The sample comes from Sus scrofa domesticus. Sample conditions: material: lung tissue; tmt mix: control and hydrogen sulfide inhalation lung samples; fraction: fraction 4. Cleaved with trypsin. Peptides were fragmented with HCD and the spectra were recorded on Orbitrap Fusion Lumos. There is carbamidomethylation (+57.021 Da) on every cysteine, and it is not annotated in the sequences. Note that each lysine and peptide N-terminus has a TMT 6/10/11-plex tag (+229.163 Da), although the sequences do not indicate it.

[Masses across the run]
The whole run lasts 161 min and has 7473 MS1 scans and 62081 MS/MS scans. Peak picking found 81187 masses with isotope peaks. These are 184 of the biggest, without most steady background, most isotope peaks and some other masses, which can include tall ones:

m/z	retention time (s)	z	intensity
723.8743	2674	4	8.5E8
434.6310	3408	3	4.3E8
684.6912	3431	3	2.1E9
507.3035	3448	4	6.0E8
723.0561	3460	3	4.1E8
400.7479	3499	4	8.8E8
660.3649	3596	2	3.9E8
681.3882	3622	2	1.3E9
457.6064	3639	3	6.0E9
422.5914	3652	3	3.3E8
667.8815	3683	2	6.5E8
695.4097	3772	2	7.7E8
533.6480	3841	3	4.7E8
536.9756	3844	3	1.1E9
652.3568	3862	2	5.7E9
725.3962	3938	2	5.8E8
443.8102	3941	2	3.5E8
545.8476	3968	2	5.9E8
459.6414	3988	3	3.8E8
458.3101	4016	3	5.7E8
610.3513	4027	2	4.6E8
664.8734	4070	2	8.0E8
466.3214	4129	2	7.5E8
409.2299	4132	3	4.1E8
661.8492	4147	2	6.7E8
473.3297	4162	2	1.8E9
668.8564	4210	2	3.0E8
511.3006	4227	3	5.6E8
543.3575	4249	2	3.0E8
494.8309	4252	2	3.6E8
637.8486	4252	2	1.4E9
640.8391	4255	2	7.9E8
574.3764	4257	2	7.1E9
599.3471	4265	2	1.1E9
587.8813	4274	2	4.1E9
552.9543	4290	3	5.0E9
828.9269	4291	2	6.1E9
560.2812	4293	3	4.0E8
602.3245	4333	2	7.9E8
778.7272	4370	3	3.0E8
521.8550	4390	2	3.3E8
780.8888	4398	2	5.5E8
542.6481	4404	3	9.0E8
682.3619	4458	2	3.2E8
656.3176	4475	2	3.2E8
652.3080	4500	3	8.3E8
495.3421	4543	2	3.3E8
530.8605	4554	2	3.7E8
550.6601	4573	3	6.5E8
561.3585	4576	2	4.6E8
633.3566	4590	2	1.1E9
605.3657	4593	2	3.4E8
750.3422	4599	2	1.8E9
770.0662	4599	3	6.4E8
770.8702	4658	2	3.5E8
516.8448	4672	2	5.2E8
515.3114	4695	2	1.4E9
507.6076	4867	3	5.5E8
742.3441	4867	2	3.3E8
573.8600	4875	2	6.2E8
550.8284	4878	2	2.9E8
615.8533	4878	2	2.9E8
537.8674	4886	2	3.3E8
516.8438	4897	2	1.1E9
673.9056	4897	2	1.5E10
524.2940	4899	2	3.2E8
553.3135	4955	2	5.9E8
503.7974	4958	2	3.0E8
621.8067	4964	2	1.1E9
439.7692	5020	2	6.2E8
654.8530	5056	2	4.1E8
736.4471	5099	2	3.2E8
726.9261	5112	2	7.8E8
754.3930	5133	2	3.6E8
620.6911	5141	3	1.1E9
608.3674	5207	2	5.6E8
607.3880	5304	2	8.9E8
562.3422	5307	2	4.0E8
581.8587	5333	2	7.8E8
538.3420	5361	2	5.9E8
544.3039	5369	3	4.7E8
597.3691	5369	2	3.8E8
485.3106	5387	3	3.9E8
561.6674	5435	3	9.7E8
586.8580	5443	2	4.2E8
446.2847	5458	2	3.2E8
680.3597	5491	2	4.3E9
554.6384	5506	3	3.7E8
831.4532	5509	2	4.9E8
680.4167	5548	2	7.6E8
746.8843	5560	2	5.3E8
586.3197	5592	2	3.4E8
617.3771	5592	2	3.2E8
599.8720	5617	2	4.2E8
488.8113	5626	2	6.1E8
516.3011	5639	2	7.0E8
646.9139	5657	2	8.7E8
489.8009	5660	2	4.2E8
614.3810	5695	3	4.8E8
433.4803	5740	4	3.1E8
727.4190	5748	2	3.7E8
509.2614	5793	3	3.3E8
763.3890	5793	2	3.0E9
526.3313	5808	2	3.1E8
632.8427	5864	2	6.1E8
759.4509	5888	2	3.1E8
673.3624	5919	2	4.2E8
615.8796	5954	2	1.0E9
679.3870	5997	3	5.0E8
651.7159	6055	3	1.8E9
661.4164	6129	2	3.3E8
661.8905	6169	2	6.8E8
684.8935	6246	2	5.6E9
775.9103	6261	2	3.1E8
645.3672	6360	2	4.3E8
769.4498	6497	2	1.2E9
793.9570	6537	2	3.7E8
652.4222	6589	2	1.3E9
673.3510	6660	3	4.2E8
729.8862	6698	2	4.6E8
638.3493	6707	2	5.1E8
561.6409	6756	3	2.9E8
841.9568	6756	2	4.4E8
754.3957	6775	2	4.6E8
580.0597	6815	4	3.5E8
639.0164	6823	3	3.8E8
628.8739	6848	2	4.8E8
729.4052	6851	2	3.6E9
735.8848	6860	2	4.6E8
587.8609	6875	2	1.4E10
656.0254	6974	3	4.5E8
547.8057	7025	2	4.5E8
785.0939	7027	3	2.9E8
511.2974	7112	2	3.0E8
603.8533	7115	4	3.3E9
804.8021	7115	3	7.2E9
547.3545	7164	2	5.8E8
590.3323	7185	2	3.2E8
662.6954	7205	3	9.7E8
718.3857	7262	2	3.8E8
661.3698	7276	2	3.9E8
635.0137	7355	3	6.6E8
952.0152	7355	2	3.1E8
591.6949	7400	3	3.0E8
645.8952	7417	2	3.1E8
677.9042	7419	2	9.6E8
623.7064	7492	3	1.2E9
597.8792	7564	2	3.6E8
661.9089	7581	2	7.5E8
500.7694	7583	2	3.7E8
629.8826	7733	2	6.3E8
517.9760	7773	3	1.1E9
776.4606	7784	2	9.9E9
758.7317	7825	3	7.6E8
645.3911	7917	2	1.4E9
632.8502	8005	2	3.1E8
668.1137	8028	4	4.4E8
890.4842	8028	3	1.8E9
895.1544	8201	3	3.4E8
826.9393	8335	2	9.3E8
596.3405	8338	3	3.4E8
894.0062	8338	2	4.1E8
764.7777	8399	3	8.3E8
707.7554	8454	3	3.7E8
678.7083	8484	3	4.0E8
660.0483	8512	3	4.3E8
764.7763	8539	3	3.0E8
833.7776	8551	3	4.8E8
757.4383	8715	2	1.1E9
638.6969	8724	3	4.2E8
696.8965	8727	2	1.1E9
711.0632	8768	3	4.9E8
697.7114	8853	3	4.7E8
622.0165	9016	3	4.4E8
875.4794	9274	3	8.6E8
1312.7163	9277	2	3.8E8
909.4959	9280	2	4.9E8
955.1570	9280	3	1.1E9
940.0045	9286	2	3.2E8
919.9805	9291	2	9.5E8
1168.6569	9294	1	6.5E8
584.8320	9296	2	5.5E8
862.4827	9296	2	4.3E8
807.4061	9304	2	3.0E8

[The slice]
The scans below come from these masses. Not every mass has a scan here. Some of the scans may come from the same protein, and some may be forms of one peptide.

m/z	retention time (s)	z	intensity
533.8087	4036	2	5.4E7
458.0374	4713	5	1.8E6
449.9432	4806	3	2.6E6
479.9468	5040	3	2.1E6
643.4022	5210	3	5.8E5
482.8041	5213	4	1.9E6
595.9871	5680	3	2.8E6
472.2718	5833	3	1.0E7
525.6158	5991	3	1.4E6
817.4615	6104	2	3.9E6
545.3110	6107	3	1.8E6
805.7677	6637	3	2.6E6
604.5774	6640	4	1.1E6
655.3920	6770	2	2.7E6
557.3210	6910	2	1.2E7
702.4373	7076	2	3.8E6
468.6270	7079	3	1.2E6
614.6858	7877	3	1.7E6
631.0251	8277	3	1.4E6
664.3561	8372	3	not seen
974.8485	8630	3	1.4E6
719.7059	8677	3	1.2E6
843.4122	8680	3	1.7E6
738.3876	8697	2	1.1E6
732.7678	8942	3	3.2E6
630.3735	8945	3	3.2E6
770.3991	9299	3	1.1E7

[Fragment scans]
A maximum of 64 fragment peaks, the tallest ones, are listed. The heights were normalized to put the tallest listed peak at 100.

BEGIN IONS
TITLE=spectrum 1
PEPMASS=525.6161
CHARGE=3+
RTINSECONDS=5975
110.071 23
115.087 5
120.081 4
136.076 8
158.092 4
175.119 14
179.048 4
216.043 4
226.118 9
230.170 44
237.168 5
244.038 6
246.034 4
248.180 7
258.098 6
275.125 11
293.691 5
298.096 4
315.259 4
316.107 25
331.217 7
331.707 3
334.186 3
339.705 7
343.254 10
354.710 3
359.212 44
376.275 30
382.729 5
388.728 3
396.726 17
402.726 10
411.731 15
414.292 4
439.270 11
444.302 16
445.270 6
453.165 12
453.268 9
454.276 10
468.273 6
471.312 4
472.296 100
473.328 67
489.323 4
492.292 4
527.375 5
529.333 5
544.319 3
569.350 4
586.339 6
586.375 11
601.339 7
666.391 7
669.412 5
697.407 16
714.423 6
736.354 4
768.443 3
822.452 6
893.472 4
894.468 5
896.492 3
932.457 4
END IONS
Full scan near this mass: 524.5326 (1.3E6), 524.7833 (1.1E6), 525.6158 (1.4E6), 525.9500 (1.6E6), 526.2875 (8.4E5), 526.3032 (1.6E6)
Candidate peptides:
* ELPQAAGLLHHC | 0.99
Source protein: Amine oxidase (A0A480YBM4)
Assignments:
- imm. H, 110.07
- y1, 179.05
- cleaved tag, 230.17
- y2-H2O, 298.10
- y2, 316.11
- a1, 331.22
- b1, 359.21
- a2, 444.30
- y3, 453.17
- b2, 472.30
- b3, 569.35
- a4, 669.41
- b4, 697.41
- y6, 736.35
- b5, 768.44
- b6-NH3, 822.45

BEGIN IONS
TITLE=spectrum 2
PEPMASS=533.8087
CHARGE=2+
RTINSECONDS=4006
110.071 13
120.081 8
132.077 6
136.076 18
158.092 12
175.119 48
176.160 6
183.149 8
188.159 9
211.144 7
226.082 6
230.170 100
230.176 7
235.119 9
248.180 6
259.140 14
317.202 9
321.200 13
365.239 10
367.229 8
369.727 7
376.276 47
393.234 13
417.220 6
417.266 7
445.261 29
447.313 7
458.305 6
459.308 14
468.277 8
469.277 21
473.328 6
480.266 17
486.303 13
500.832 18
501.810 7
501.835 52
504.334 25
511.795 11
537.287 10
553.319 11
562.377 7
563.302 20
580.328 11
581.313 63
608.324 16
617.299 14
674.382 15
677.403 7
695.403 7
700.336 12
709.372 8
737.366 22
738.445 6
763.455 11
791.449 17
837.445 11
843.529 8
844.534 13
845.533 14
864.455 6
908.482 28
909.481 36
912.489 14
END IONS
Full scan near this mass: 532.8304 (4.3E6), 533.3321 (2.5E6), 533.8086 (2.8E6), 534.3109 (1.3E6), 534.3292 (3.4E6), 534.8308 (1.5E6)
Candidate peptides:
* YSTPLTR | 0.98
Source protein: Amine oxidase (A0A480YBM4)
Assignments:
- imm. Y, 136.08
- y1-NH3, 158.09
- y1, 175.12
- cleaved tag, 230.17
- y2-NH3, 259.14
- a1, 365.24
- b1, 393.23
- y4-NH3, 469.28
- b2, 480.27
- y4, 486.30
- a3, 553.32
- b3-H2O, 563.30
- b3, 581.31
- y6, 674.38
- a5, 763.46
- b5, 791.45

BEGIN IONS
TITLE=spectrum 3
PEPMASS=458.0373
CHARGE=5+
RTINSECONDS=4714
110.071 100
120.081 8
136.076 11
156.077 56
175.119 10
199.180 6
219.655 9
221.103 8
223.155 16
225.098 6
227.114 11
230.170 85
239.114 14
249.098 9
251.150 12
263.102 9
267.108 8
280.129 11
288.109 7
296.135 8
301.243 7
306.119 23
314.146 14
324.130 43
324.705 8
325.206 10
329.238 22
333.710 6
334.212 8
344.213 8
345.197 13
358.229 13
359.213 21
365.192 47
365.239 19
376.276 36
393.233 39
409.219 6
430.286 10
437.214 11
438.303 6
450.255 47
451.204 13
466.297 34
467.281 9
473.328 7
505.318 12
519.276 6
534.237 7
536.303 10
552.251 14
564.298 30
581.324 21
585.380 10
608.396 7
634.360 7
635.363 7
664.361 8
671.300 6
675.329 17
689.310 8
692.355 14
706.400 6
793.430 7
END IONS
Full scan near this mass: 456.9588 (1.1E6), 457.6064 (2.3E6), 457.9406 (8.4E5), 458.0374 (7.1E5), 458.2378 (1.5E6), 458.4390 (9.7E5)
Candidate peptides:
* YGNQVGEHILGTVHTHSAH | 0.99
Source protein: Amine oxidase (A0A480YBM4)
Assignments:
- imm. H, 110.07
- imm. Y, 136.08
- y1, 156.08
- y2, 227.11
- cleaved tag, 230.17
- y3-H2O, 296.14
- int. GEH-H2O, 306.12
- y3, 314.15
- int. GEH, 324.13
- a1, 365.24
- b1, 393.23
- int. GEHI, 437.21
- b2, 450.26
- y4, 451.20
- y5-H2O, 534.24
- a3, 536.30
- y5, 552.25
- b3, 564.30
- a4, 664.36
- y6-H2O, 671.30
- b4-NH3, 675.33
- y6, 689.31
- b4, 692.36

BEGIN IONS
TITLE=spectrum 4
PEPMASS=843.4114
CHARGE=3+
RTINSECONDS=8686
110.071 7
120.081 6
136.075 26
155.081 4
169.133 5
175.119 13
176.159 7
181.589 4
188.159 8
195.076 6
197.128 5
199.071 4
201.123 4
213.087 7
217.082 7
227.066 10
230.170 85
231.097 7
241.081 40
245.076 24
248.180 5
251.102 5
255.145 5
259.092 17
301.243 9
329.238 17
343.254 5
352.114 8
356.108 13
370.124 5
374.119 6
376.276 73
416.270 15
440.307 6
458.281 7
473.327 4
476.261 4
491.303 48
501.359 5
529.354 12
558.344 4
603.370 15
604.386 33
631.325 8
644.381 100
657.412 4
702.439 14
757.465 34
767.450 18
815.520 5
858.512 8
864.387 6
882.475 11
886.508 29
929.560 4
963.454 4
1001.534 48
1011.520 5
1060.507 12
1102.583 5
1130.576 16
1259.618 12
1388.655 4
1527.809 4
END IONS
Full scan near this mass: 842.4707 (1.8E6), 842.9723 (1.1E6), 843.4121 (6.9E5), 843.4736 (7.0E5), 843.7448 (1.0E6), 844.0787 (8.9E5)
Candidate peptides:
* VSLDLEDEEEEEDYLDK | 0.99
Source protein: Nectin cell adhesion molecule 2 (NECTIN2, A0A8D1LE89)
Assignments:
- imm. Y, 136.08
- int. SL, 201.12
- int. ED-CO, 217.08
- int. ED-H2O, 227.07
- cleaved tag, 230.17
- int. EE-CO, 231.10
- int. EE-H2O, 241.08
- int. ED, 245.08
- int. EE, 259.09
- a1, 301.24
- b1, 329.24
- int. EDE-H2O, 356.11
- int. EDE, 374.12
- y1, 376.28
- b2, 416.27
- y2, 491.30
- a3, 501.36
- b3, 529.35
- y3, 604.39
- b4, 644.38
- b5, 757.47
- y4, 767.45
- a6, 858.51
- y5, 882.48
- b6, 886.51
- b7, 1001.53
- y6, 1011.52
- a8, 1102.58
- b8, 1130.58
- b9, 1259.62
- b10, 1388.66

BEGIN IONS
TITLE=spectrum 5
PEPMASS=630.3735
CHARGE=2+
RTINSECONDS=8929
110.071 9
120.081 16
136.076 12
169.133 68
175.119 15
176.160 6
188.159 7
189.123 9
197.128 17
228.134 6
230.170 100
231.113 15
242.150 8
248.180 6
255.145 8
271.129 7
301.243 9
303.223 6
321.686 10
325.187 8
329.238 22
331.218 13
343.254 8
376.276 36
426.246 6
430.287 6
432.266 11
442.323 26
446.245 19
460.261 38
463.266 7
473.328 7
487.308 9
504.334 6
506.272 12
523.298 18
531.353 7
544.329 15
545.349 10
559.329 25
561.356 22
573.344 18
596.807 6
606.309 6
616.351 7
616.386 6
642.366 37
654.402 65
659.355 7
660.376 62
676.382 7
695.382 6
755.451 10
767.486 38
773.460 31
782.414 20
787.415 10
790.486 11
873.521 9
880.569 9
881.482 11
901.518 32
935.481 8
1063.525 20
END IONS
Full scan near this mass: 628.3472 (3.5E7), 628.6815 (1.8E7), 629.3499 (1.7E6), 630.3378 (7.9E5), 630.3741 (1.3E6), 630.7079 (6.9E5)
Candidate peptides: unassigned

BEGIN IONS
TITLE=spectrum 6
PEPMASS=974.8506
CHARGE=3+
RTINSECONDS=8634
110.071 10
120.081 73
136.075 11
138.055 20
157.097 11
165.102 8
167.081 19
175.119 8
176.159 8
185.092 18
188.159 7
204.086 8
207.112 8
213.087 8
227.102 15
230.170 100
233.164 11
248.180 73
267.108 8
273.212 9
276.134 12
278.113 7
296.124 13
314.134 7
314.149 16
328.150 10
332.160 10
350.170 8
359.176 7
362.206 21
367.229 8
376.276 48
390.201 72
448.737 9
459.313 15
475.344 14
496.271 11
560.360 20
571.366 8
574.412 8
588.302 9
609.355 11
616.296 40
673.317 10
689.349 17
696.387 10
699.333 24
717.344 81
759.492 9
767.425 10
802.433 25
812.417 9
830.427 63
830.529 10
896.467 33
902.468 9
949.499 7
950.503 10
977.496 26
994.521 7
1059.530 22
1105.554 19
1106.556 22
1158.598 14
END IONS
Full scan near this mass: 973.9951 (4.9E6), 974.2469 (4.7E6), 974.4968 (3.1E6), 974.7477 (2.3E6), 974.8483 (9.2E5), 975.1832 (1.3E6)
Candidate peptides:
* HELSAEYVPDPESVFYAGQVVK | 0.99
Source protein: Protein RRP5 homolog (PDCD11, A0A8D1XGP3)
Assignments:
- imm. H, 110.07
- imm. F, 120.08
- imm. Y, 136.08
- cleaved tag, 230.17
- int. PES-H2O, 296.12
- int. PES, 314.13
- b1, 367.23
- y1, 376.28
- b6(2+), 448.74
- y2, 475.34
- b2, 496.27
- y3, 574.41
- b3, 609.36
- b4, 696.39
- y5, 759.49
- b5, 767.43
- y6, 830.53
- b6, 896.47
- b7, 1059.53
- y18-NH3(2+), 1105.55
- b8, 1158.60

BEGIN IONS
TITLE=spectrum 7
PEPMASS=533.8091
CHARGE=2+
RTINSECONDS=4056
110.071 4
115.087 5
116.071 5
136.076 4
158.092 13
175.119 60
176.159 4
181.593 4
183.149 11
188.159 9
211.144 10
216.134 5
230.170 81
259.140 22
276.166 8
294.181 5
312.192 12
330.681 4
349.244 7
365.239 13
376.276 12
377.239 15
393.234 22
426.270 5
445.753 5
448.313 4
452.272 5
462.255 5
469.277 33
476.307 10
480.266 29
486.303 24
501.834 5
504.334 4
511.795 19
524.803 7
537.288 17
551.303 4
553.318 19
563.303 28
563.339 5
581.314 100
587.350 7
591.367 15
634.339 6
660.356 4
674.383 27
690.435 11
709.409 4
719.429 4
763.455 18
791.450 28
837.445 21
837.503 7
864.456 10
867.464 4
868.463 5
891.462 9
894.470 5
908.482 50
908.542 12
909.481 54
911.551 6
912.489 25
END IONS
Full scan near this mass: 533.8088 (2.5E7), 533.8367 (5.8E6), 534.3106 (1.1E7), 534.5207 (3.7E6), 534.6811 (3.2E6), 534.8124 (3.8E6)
The same precursor as scan 2. Shared peaks include scan 2's b1, b2, b3, b5, y1, y4 and y6.
Candidate peptides:
* YSTPLTR | 0.99
Source protein: Amine oxidase (A0A480YBM4)
Assignments:
- imm. Y, 136.08
- y1-NH3, 158.09
- y1, 175.12
- int. PL-CO, 183.15
- int. PL, 211.14
- cleaved tag, 230.17
- y2-NH3, 259.14
- y2, 276.17
- y5(2+), 294.18
- int. TPL, 312.19
- a1, 365.24
- b1, 393.23
- a2, 452.27
- b2-H2O, 462.26
- y4-NH3, 469.28
- b2, 480.27
- y4, 486.30
- prec-H2O(2+), 524.80
- a3, 553.32
- b3-H2O, 563.30
- b3, 581.31
- y5, 587.35
- b4-H2O, 660.36
- y6, 674.38
- a5, 763.46
- b5, 791.45

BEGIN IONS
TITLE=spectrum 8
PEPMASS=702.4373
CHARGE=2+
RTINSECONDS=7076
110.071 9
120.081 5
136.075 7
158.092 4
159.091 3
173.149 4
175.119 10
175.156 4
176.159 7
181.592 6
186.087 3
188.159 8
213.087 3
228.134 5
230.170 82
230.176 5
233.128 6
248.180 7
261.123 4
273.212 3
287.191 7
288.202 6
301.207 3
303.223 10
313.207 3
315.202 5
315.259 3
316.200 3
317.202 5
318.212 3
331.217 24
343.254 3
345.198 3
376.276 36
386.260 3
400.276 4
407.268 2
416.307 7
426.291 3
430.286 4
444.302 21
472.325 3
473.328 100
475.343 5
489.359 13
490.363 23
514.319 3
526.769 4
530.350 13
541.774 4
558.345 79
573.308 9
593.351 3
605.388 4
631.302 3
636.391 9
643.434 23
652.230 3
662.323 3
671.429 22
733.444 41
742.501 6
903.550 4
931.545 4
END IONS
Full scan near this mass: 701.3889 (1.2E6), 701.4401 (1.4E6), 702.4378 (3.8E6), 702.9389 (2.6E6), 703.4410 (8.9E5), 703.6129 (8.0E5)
Candidate peptides:
* TINIPYPK | 0.99
Source protein: Fibroblast activation protein alpha (A0A8D0MRK0)
Assignments:
- imm. Y, 136.08
- int. IN, 228.13
- cleaved tag, 230.17
- int. PY-CO, 233.13
- int. PY, 261.12
- a1, 303.22
- b1, 331.22
- y1, 376.28
- a2, 416.31
- b2-H2O, 426.29
- b2, 444.30
- y2, 473.33
- a3, 530.35
- b3, 558.35
- y3, 636.39
- a4, 643.43
- b4, 671.43
- y4, 733.44
- a6, 903.55
- b6, 931.55

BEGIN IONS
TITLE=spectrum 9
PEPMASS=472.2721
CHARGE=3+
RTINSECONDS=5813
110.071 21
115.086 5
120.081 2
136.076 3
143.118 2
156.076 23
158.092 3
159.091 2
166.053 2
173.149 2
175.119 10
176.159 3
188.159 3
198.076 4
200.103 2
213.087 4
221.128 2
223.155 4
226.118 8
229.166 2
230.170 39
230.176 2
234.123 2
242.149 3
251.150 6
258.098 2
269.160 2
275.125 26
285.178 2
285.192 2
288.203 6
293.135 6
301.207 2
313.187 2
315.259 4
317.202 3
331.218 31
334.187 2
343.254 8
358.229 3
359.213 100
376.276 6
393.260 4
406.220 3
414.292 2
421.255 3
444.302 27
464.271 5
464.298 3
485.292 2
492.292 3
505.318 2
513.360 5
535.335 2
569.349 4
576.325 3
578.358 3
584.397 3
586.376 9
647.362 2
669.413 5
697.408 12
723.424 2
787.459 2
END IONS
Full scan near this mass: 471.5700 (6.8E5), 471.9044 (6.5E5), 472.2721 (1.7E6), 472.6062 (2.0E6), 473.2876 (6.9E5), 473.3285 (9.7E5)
Relative to scan 1, this peptide measures about 160.03 Da lighter. The peaks in common include that scan's b1, b3 and b4. Moved by the same mass: that scan's y2 to 156.08 (y1 here), y3 to 293.14 (y2 here), y6 to 576.33 (y5 here).
Candidate peptides:
* ELPQAAGLLHH | 0.99
Source protein: Amine oxidase (A0A480YBM4)
Assignments:
- imm. H, 110.07
- y1, 156.08
- int. QA, 200.10
- int. LH-CO, 223.16
- int. PQ, 226.12
- cleaved tag, 230.17
- int. AGL, 242.15
- int. LH, 251.15
- y2-H2O, 275.13
- y2, 293.14
- int. AAGL, 313.19
- a1, 331.22
- b1, 359.21
- y3, 406.22
- int. GLLH, 421.26
- a2, 444.30
- b3, 569.35
- y5, 576.33
- y6, 647.36
- a4, 669.41
- b4, 697.41

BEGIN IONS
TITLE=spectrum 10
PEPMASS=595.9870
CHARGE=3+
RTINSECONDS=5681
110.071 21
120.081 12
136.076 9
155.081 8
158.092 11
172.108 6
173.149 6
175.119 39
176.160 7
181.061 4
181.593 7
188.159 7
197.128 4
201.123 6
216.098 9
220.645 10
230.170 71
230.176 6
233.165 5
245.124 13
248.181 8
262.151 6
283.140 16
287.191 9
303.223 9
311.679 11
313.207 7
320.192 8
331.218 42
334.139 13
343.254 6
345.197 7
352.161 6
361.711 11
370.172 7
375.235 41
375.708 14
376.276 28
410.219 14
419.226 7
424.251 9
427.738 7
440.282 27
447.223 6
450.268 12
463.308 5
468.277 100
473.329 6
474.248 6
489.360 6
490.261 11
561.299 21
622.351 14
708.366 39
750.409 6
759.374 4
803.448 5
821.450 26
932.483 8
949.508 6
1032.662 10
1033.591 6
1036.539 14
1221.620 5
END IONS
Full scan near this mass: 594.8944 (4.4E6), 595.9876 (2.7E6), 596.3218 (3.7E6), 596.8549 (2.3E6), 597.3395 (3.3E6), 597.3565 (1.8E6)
Candidate peptides:
* THPGQSQLFADLSR | 0.99
Source protein: Amine oxidase (A0A480YBM4)
Assignments:
- imm. H, 110.07
- imm. F, 120.08
- int. PG, 155.08
- y1-NH3, 158.09
- y1, 175.12
- int. LS, 201.12
- int. QS, 216.10
- cleaved tag, 230.17
- y2-NH3, 245.12
- y2, 262.15
- int. PGQ, 283.14
- a1, 303.22
- b4(2+), 311.68
- b1, 331.22
- int. FAD, 334.14
- int. PGQS, 370.17
- y3, 375.24
- b5(2+), 375.71
- b6-H2O(2+), 410.22
- b6(2+), 419.23
- a2, 440.28
- int. LFAD, 447.22
- b2-H2O, 450.27
- b2, 468.28
- b7-H2O(2+), 474.25
- y4, 490.26
- y5, 561.30
- b4, 622.35
- y6, 708.37
- b5, 750.41
- y7-H2O, 803.45
- y7, 821.45
- y8-NH3, 932.48
- y8, 949.51
- y9, 1036.54
- y11, 1221.62

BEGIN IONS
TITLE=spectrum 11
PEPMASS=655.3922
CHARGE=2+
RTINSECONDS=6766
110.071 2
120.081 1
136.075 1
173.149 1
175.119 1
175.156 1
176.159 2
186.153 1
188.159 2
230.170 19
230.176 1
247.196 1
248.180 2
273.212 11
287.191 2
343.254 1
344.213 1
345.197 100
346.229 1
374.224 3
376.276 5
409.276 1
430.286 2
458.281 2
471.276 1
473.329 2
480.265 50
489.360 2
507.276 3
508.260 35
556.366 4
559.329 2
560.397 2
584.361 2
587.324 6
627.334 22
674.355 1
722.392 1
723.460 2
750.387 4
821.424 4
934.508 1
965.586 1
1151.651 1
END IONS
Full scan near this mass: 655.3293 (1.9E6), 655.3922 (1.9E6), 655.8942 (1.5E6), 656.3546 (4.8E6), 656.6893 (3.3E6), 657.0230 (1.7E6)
Candidate peptides:
* DLEYALK | 0.99
Source protein: Fibroblast activation protein alpha (A0A8D0MRK0)
Assignments:
- imm. Y, 136.08
- cleaved tag, 230.17
- b1, 345.20
- y1, 376.28
- a2, 430.29
- b2, 458.28
- y2, 489.36
- a3, 559.33
- y3, 560.40
- b3, 587.32
- a4, 722.39
- y4, 723.46
- b4, 750.39
- b5, 821.42
- b6, 934.51
- y6, 965.59

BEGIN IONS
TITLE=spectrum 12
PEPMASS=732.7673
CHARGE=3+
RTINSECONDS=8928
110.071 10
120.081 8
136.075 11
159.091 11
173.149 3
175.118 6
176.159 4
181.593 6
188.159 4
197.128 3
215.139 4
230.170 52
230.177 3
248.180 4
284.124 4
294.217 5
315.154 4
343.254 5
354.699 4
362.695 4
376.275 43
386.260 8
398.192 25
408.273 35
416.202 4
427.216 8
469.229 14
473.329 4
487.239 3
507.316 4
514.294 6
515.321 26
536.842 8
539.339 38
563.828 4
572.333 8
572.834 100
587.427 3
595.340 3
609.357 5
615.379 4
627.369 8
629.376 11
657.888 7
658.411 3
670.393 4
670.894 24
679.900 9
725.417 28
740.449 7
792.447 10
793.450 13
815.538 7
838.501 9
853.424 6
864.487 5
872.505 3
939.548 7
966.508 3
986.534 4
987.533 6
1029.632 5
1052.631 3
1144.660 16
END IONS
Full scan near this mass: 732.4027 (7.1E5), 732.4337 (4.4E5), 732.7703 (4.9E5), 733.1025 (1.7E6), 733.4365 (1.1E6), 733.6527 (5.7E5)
Candidate peptides:
* KLDVDDITLWYK | 0.99
Source protein: Fibroblast activation protein alpha (A0A8D0MRK0)
Assignments:
- imm. Y, 136.08
- imm. W, 159.09
- int. IT-H2O, 197.13
- int. IT, 215.14
- cleaved tag, 230.17
- b1(2+), 294.22
- y3-NH3(2+), 354.70
- y1, 376.28
- b3(2+), 408.27
- b5(2+), 515.32
- y2, 539.34
- b6-H2O(2+), 563.83
- b6(2+), 572.83
- b1, 587.43
- b7(2+), 629.38
- b8-H2O(2+), 670.89
- b8(2+), 679.90
- y3, 725.42
- b3, 815.54
- y4, 838.50
- y5, 939.55
- b5, 1029.63
- y6, 1052.63
- b6, 1144.66

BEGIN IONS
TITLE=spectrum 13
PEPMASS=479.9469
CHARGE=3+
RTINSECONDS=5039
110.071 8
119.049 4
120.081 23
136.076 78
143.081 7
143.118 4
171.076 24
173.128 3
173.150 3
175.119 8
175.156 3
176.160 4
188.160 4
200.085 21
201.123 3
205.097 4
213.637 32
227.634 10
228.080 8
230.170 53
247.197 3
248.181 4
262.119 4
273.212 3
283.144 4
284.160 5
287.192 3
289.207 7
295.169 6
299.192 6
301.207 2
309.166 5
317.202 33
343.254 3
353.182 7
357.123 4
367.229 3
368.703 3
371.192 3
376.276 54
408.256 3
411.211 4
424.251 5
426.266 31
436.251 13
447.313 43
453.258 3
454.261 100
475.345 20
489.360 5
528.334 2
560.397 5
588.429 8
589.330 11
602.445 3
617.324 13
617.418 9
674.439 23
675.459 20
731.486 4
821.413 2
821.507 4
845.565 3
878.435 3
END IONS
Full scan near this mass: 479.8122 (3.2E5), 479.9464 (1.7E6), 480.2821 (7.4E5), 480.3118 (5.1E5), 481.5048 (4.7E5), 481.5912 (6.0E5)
Candidate peptides:
* SHYFGGLAK | 0.99
Source protein: a variant or close relative of Amine oxidase (A0A480YBM4)
Assignments:
- imm. H, 110.07
- imm. F, 120.08
- imm. Y, 136.08
- int. FG, 205.10
- b2(2+), 227.63
- cleaved tag, 230.17
- int. FGG, 262.12
- a1, 289.21
- b3(2+), 309.17
- b1, 317.20
- y1, 376.28
- b5(2+), 411.21
- a2, 426.27
- b2-H2O, 436.25
- y2, 447.31
- b2, 454.26
- y3, 560.40
- a3, 589.33
- b3, 617.32
- y4, 617.42
- y5, 674.44
- b5, 821.41
- y6, 821.51
- b6, 878.44

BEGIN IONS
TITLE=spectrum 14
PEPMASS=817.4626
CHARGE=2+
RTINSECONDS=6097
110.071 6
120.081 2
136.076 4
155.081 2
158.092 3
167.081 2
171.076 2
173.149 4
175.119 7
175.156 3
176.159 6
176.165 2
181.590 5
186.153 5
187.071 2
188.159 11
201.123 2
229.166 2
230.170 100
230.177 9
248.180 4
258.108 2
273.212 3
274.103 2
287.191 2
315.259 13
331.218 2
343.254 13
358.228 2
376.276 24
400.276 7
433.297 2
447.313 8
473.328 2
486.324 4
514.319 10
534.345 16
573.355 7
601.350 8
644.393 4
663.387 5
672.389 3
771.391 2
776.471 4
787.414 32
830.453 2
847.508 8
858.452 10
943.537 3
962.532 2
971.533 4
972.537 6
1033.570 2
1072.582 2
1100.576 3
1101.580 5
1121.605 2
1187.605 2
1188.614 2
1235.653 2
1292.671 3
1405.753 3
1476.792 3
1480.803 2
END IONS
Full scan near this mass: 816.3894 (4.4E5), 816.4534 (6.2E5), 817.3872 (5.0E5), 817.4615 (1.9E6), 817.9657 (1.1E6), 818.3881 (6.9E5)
Candidate peptides:
* LGNSADALESAK | 0.99
Source protein: Integrin subunit alpha 10 (ITGA10, A0A8D1IP64)
Assignments:
- int. AD, 187.07
- cleaved tag, 230.17
- int. ADA, 258.11
- int. SAD, 274.10
- a1, 315.26
- b1, 343.25
- y1, 376.28
- b2, 400.28
- y2, 447.31
- a3, 486.32
- b3, 514.32
- y3, 534.35
- a4, 573.36
- b4, 601.35
- a5, 644.39
- y4, 663.39
- b5, 672.39
- y5, 776.47
- b6, 787.41
- a7, 830.45
- y6, 847.51
- b7, 858.45
- a8, 943.54
- y7, 962.53
- b8, 971.53
- y8, 1033.57
- a9, 1072.58
- b9, 1100.58
- b10, 1187.61
- b10 iso1, 1188.61

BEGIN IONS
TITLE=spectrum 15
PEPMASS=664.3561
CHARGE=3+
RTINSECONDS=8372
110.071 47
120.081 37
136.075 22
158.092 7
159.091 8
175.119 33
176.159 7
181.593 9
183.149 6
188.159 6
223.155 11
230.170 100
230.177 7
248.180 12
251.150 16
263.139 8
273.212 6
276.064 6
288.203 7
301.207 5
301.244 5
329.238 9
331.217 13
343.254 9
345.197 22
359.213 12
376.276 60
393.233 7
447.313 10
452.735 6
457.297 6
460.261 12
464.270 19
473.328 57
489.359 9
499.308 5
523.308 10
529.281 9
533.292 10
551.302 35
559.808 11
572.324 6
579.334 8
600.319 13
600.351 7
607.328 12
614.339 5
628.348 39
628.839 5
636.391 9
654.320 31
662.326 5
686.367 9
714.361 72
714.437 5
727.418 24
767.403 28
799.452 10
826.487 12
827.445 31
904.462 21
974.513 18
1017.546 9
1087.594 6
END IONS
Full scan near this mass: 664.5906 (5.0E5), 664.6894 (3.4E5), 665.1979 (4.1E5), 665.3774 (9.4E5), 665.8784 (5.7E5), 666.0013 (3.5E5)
Candidate peptides:
* DPSANIFLHLSASSFR | 0.99
Source protein: Hyaluronidase (HYAL2, A0A4X1SK14)
Assignments:
- imm. H, 110.07
- imm. F, 120.08
- y1-NH3, 158.09
- y1, 175.12
- cleaved tag, 230.17
- b1, 345.20
- y8(2+), 452.74
- b3, 529.28
- a4, 572.32
- b4, 600.32
- y6, 654.32
- a5, 686.37
- b5, 714.36
- y7, 767.40
- a6, 799.45
- b6, 827.45
- y8, 904.46
- b7, 974.51
- y9, 1017.55
- b8, 1087.59

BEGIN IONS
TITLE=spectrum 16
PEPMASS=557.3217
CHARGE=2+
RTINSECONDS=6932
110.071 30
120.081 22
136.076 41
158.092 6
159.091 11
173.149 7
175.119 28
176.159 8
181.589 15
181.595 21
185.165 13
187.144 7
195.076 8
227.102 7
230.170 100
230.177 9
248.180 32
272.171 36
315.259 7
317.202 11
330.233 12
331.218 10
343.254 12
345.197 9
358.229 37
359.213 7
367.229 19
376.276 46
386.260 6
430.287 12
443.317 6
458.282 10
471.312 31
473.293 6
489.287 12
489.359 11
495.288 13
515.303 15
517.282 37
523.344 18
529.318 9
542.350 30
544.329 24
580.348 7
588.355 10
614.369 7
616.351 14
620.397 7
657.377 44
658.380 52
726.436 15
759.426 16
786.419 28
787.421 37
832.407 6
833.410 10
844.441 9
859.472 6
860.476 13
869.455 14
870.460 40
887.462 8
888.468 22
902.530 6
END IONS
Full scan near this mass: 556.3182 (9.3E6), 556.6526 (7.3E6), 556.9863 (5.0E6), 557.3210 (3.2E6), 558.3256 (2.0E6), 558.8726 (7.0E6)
Candidate peptides: no reliable match

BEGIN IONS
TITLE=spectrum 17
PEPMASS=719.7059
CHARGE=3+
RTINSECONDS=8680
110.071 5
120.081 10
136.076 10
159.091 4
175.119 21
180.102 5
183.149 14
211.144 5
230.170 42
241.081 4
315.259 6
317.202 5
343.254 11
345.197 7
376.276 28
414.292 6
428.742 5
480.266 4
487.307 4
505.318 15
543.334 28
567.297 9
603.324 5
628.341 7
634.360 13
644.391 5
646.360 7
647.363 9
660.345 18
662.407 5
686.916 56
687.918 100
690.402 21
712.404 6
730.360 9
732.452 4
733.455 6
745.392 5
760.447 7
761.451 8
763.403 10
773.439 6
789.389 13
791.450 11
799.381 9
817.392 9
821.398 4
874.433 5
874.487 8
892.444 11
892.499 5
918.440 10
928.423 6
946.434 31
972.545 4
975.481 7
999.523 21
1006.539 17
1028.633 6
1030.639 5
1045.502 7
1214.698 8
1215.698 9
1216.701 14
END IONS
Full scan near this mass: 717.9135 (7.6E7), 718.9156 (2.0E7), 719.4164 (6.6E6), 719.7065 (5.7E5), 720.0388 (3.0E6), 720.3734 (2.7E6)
Candidate peptides:
* SYSYSEVLPIEGPPSFR | 0.99
Source protein: RGP1 homolog, RAB6A GEF complex partner 1 (RGP1, A0A8D0XA07)
Assignments:
- imm. F, 120.08
- imm. Y, 136.08
- y1, 175.12
- cleaved tag, 230.17
- b1, 317.20
- b2, 480.27
- b3, 567.30
- y5, 603.32
- y6, 660.35
- b4, 730.36
- y7, 789.39
- b5-H2O, 799.38
- b5, 817.39
- a6, 918.44
- b6-H2O, 928.42
- b6, 946.43
- y9, 999.52
- b7, 1045.50
Probably mixed in: IAEFTTNLM[Oxidation]EEEEK (3+, m/z 720.04): y1 376.28, b2 414.29, y2 505.32, b3 543.33, y3 634.36, b4 690.40, y4 763.40, b5 791.45, y5 892.44, b6 892.50, b7 1006.54

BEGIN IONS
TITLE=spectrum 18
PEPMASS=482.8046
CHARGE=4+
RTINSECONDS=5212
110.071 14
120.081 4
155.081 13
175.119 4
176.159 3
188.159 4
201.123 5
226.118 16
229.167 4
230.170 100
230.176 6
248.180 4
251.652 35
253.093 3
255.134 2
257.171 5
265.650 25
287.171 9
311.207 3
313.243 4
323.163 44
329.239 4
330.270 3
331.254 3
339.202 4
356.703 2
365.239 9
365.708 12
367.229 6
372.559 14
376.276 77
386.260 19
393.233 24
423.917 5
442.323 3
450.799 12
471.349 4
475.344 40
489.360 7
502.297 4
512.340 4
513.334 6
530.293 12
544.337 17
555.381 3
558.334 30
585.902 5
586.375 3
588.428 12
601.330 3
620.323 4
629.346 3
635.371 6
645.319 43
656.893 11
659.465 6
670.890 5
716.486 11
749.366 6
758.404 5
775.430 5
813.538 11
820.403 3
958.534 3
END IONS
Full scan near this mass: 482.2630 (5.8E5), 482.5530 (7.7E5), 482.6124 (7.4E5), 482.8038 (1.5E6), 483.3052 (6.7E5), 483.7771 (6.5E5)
Candidate peptides:
* YHDIKPGALVK | 0.99
Source protein: Protein RRP5 homolog (PDCD11, A0A8D1XGP3)
Assignments:
- imm. H, 110.07
- int. PG, 155.08
- int. PGA, 226.12
- cleaved tag, 230.17
- int. HD, 253.09
- b2(2+), 265.65
- b3(2+), 323.16
- int. PGAL, 339.20
- a1, 365.24
- b5(3+), 372.56
- y1, 376.28
- b1, 393.23
- b7(3+), 423.92
- int. IK, 471.35
- y2, 475.34
- a2, 502.30
- int. KPG, 512.34
- b2, 530.29
- b5(2+), 558.33
- y7(2+), 585.90
- int. DIK, 586.38
- y3, 588.43
- b7(2+), 635.37
- b3, 645.32
- y4, 659.47
- b8(2+), 670.89
- y5, 716.49
- b4, 758.40
- y6, 813.54

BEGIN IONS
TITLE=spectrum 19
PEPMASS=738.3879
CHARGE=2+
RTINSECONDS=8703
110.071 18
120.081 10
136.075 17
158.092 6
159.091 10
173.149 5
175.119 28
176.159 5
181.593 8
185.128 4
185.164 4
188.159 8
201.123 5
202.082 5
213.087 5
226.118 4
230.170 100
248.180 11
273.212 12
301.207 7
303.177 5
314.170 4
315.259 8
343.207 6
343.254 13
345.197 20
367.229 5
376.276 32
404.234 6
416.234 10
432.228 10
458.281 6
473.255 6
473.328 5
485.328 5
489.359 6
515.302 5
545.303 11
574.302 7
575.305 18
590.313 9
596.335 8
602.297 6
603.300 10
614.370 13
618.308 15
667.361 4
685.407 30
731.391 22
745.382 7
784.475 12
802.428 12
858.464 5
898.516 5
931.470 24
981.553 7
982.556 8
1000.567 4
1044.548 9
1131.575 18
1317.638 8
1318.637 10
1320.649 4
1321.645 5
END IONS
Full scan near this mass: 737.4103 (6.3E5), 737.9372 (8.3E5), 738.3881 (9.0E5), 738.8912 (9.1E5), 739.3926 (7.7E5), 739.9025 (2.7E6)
Candidate peptides:
* DSWLAELAGER | 0.99
Source protein: RGP1 homolog, RAB6A GEF complex partner 1 (RGP1, A0A8D0XA07)
Assignments:
- y1-NH3, 158.09
- imm. W, 159.09
- y1, 175.12
- cleaved tag, 230.17
- int. LAE, 314.17
- b1, 345.20
- a2, 404.23
- b2, 432.23
- y5, 545.30
- a3, 590.31
- b3, 618.31
- b4, 731.39
- y7, 745.38
- b5, 802.43
- y8, 858.46
- b6, 931.47
- b7, 1044.55
- y10, 1131.58

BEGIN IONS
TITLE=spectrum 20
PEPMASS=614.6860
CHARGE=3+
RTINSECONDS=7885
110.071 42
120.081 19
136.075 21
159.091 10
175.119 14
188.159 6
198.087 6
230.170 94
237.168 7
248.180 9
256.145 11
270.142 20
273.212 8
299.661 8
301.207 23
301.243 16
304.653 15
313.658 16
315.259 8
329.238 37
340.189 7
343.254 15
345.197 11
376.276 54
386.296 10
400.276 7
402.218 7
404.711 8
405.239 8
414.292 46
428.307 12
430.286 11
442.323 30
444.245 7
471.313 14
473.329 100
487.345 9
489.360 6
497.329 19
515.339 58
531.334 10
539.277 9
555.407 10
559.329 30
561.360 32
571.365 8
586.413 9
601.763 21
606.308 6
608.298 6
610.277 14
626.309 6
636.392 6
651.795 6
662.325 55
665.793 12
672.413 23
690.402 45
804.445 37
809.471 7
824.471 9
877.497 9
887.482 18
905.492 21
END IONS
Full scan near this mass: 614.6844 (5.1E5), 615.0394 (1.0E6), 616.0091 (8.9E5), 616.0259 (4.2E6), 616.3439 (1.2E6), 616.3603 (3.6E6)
Candidate peptides:
* AIFENTLSTYPK | 0.99
Source protein: Protein RRP5 homolog (PDCD11, A0A8D1XGP3)
Assignments:
- imm. F, 120.08
- imm. Y, 136.08
- cleaved tag, 230.17
- y2(2+), 237.17
- a1, 273.21
- b1, 301.21
- y1, 376.28
- a2, 386.30
- b2, 414.29
- y2, 473.33
- b3, 561.36
- y3, 636.39
- b4, 690.40
- b5, 804.45
- y5, 824.47
- a6, 877.50
- b6-H2O, 887.48
- b6, 905.49

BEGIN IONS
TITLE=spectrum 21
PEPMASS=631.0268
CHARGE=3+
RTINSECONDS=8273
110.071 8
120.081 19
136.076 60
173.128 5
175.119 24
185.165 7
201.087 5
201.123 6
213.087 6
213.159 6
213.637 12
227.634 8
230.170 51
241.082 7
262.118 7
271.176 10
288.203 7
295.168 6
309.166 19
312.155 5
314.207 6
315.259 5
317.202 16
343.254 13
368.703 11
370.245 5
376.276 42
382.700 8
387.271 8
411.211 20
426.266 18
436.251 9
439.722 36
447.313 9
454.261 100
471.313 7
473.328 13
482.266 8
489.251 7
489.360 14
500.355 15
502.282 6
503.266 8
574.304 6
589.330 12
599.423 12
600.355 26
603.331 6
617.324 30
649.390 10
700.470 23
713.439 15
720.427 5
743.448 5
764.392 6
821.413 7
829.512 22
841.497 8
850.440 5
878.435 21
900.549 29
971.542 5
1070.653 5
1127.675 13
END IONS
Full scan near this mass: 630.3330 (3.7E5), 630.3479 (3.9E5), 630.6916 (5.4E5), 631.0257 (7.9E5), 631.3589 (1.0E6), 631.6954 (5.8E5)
Candidate peptides:
* SHYFGGLAETVLVIR | 0.99
Source protein: Amine oxidase (A0A480YBM4)
Assignments:
- imm. H, 110.07
- imm. F, 120.08
- imm. Y, 136.08
- int. TV-CO, 173.13
- y1, 175.12
- int. VL-CO, 185.17
- int. AE, 201.09
- int. TV, 201.12
- int. VL, 213.16
- b2(2+), 227.63
- cleaved tag, 230.17
- int. FGG, 262.12
- y2-NH3, 271.18
- y2, 288.20
- b3(2+), 309.17
- int. TVL, 314.21
- b1, 317.20
- y3-NH3, 370.25
- b4(2+), 382.70
- y3, 387.27
- b5(2+), 411.21
- a2, 426.27
- b2-H2O, 436.25
- b6(2+), 439.72
- b2, 454.26
- y4, 500.36
- a3, 589.33
- y5, 599.42
- b3, 617.32
- y6, 700.47
- b4, 764.39
- b5, 821.41
- y7, 829.51
- a6, 850.44
- b6, 878.44
- y8, 900.55
- y10, 1070.65
- y11, 1127.68

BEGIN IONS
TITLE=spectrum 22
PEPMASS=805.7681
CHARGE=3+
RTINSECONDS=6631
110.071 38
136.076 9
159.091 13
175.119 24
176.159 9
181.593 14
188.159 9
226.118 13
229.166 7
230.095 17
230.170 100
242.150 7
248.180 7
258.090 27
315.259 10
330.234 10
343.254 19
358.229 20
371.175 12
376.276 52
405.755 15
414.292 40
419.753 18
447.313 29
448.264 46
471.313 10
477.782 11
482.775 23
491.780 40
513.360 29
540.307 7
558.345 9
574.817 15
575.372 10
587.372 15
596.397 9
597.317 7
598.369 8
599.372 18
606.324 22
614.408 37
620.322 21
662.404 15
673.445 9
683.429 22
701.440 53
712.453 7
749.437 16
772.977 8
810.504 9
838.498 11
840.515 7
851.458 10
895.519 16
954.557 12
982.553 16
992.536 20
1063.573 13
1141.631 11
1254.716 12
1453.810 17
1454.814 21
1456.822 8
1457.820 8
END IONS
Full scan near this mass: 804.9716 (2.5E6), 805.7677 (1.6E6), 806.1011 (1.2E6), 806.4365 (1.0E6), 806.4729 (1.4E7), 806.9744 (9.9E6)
Candidate peptides:
* LAVTSHGSPCLAWGSSQAK | 0.99
Source protein: Prothrombin (F2, Q19AZ8)
Assignments:
- imm. H, 110.07
- imm. W, 159.09
- int. PC-CO, 230.10
- cleaved tag, 230.17
- int. PC, 258.09
- a1, 315.26
- b1, 343.25
- int. PCL, 371.18
- y1, 376.28
- b2, 414.29
- b6(2+), 419.75
- y2, 447.31
- b7(2+), 448.26
- b8-H2O(2+), 482.78
- b8(2+), 491.78
- b3, 513.36
- b9(2+), 540.31
- y3-NH3, 558.35
- y3, 575.37
- b4-H2O, 596.40
- b4, 614.41
- b10(2+), 620.32
- y4, 662.40
- a5, 673.45
- b5-H2O, 683.43
- b5, 701.44
- y5, 749.44
- a6, 810.50
- b6, 838.50
- b7, 895.52
- b8, 982.55
- y7, 992.54
- y8, 1063.57
Probably mixed in: QLQLQNQELLR (2+, m/z 806.47): y1 175.12, b2 471.31, b3 599.37, b4 712.45, b5 840.52, b6 954.56, y9 1141.63, y10 1254.72

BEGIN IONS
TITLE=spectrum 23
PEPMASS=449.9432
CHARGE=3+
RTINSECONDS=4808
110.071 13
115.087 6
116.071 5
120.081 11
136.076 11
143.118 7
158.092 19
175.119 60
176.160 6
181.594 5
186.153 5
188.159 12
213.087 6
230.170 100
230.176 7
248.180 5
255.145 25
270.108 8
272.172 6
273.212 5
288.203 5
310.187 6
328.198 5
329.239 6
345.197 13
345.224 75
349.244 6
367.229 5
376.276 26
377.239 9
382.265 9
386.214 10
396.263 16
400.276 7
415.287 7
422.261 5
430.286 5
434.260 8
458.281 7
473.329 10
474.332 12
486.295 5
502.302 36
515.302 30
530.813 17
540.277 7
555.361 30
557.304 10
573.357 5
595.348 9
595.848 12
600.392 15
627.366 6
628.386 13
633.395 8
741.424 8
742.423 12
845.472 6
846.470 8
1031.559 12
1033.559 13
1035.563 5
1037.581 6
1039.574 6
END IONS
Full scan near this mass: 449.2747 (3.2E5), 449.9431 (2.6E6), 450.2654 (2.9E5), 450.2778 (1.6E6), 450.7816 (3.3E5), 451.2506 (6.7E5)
Candidate peptides:
* FGKPDGLR | 0.99
Source protein: Palmitoyltransferase (ZDHHC5, A0A287AR08)
Assignments:
- imm. F, 120.08
- y1-NH3, 158.09
- y1, 175.12
- cleaved tag, 230.17
- int. PDG, 270.11
- y2, 288.20
- y3-NH3, 328.20
- y3, 345.22
- a1, 349.24
- b1, 377.24
- b3(2+), 396.26
- b2, 434.26
- y7(2+), 486.30
- b5(2+), 502.30
- b6(2+), 530.81
- y5-NH3, 540.28
- y5, 557.30
- int. GKPD, 627.37

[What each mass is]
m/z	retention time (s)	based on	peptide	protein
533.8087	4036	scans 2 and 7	YSTPLTR	Amine oxidase (A0A480YBM4)
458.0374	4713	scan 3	YGNQVGEHILGTVHTHSAH	Amine oxidase (A0A480YBM4)
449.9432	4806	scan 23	FGKPDGLR	ZDHHC5
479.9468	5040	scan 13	SHYFGGLAK	a variant or close relative of Amine oxidase (A0A480YBM4)
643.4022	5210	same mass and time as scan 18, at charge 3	YHDIKPGALVK	PDCD11
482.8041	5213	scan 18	YHDIKPGALVK	PDCD11
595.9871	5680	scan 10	THPGQSQLFADLSR	Amine oxidase (A0A480YBM4)
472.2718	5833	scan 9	ELPQAAGLLHH	Amine oxidase (A0A480YBM4)
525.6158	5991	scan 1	ELPQAAGLLHHC	Amine oxidase (A0A480YBM4)
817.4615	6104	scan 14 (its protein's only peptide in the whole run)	LGNSADALESAK	ITGA10 (rests on one peptide)
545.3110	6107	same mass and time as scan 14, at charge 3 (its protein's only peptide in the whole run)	LGNSADALESAK	ITGA10 (rests on one peptide)
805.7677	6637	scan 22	LAVTSHGSPCLAWGSSQAK	F2
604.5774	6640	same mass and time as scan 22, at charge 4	LAVTSHGSPCLAWGSSQAK	F2
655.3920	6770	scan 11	DLEYALK	Fibroblast activation protein alpha (A0A8D0MRK0)
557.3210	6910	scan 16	unknown	-
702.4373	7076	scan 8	TINIPYPK	Fibroblast activation protein alpha (A0A8D0MRK0)
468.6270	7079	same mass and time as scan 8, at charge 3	TINIPYPK	Fibroblast activation protein alpha (A0A8D0MRK0)
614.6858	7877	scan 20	AIFENTLSTYPK	PDCD11
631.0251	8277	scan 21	SHYFGGLAETVLVIR	Amine oxidase (A0A480YBM4)
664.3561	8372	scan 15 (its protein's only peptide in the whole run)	DPSANIFLHLSASSFR	HYAL2 (rests on one peptide)
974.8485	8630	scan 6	HELSAEYVPDPESVFYAGQVVK	PDCD11
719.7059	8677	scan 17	SYSYSEVLPIEGPPSFR	RGP1
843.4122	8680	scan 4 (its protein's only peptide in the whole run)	VSLDLEDEEEEEDYLDK	NECTIN2 (rests on one peptide)
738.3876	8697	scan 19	DSWLAELAGER	RGP1
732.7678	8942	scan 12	KLDVDDITLWYK	Fibroblast activation protein alpha (A0A8D0MRK0)
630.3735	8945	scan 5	unknown	-
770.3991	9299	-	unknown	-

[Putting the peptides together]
- Scans 1, 2, 3, 7, 9, 10, 13 and 21: 7 peptides of Amine oxidase (A0A480YBM4) or of its close relatives.
- Scans 6, 18 and 20: 3 peptides of Protein RRP5 homolog (PDCD11, A0A8D1XGP3). These scans cover residues 447-457, 572-593 and 1786-1797 of its 1875 residues.
- Scans 8, 11 and 12: 3 peptides of Fibroblast activation protein alpha (A0A8D0MRK0). These scans cover residues 247-254, 493-499 and 510-521 of its 760 residues.
- Scans 17 and 19: 2 peptides of RGP1 homolog, RAB6A GEF complex partner 1 (RGP1, A0A8D0XA07). These scans cover residues 169-185 and 248-258 of its 448 residues.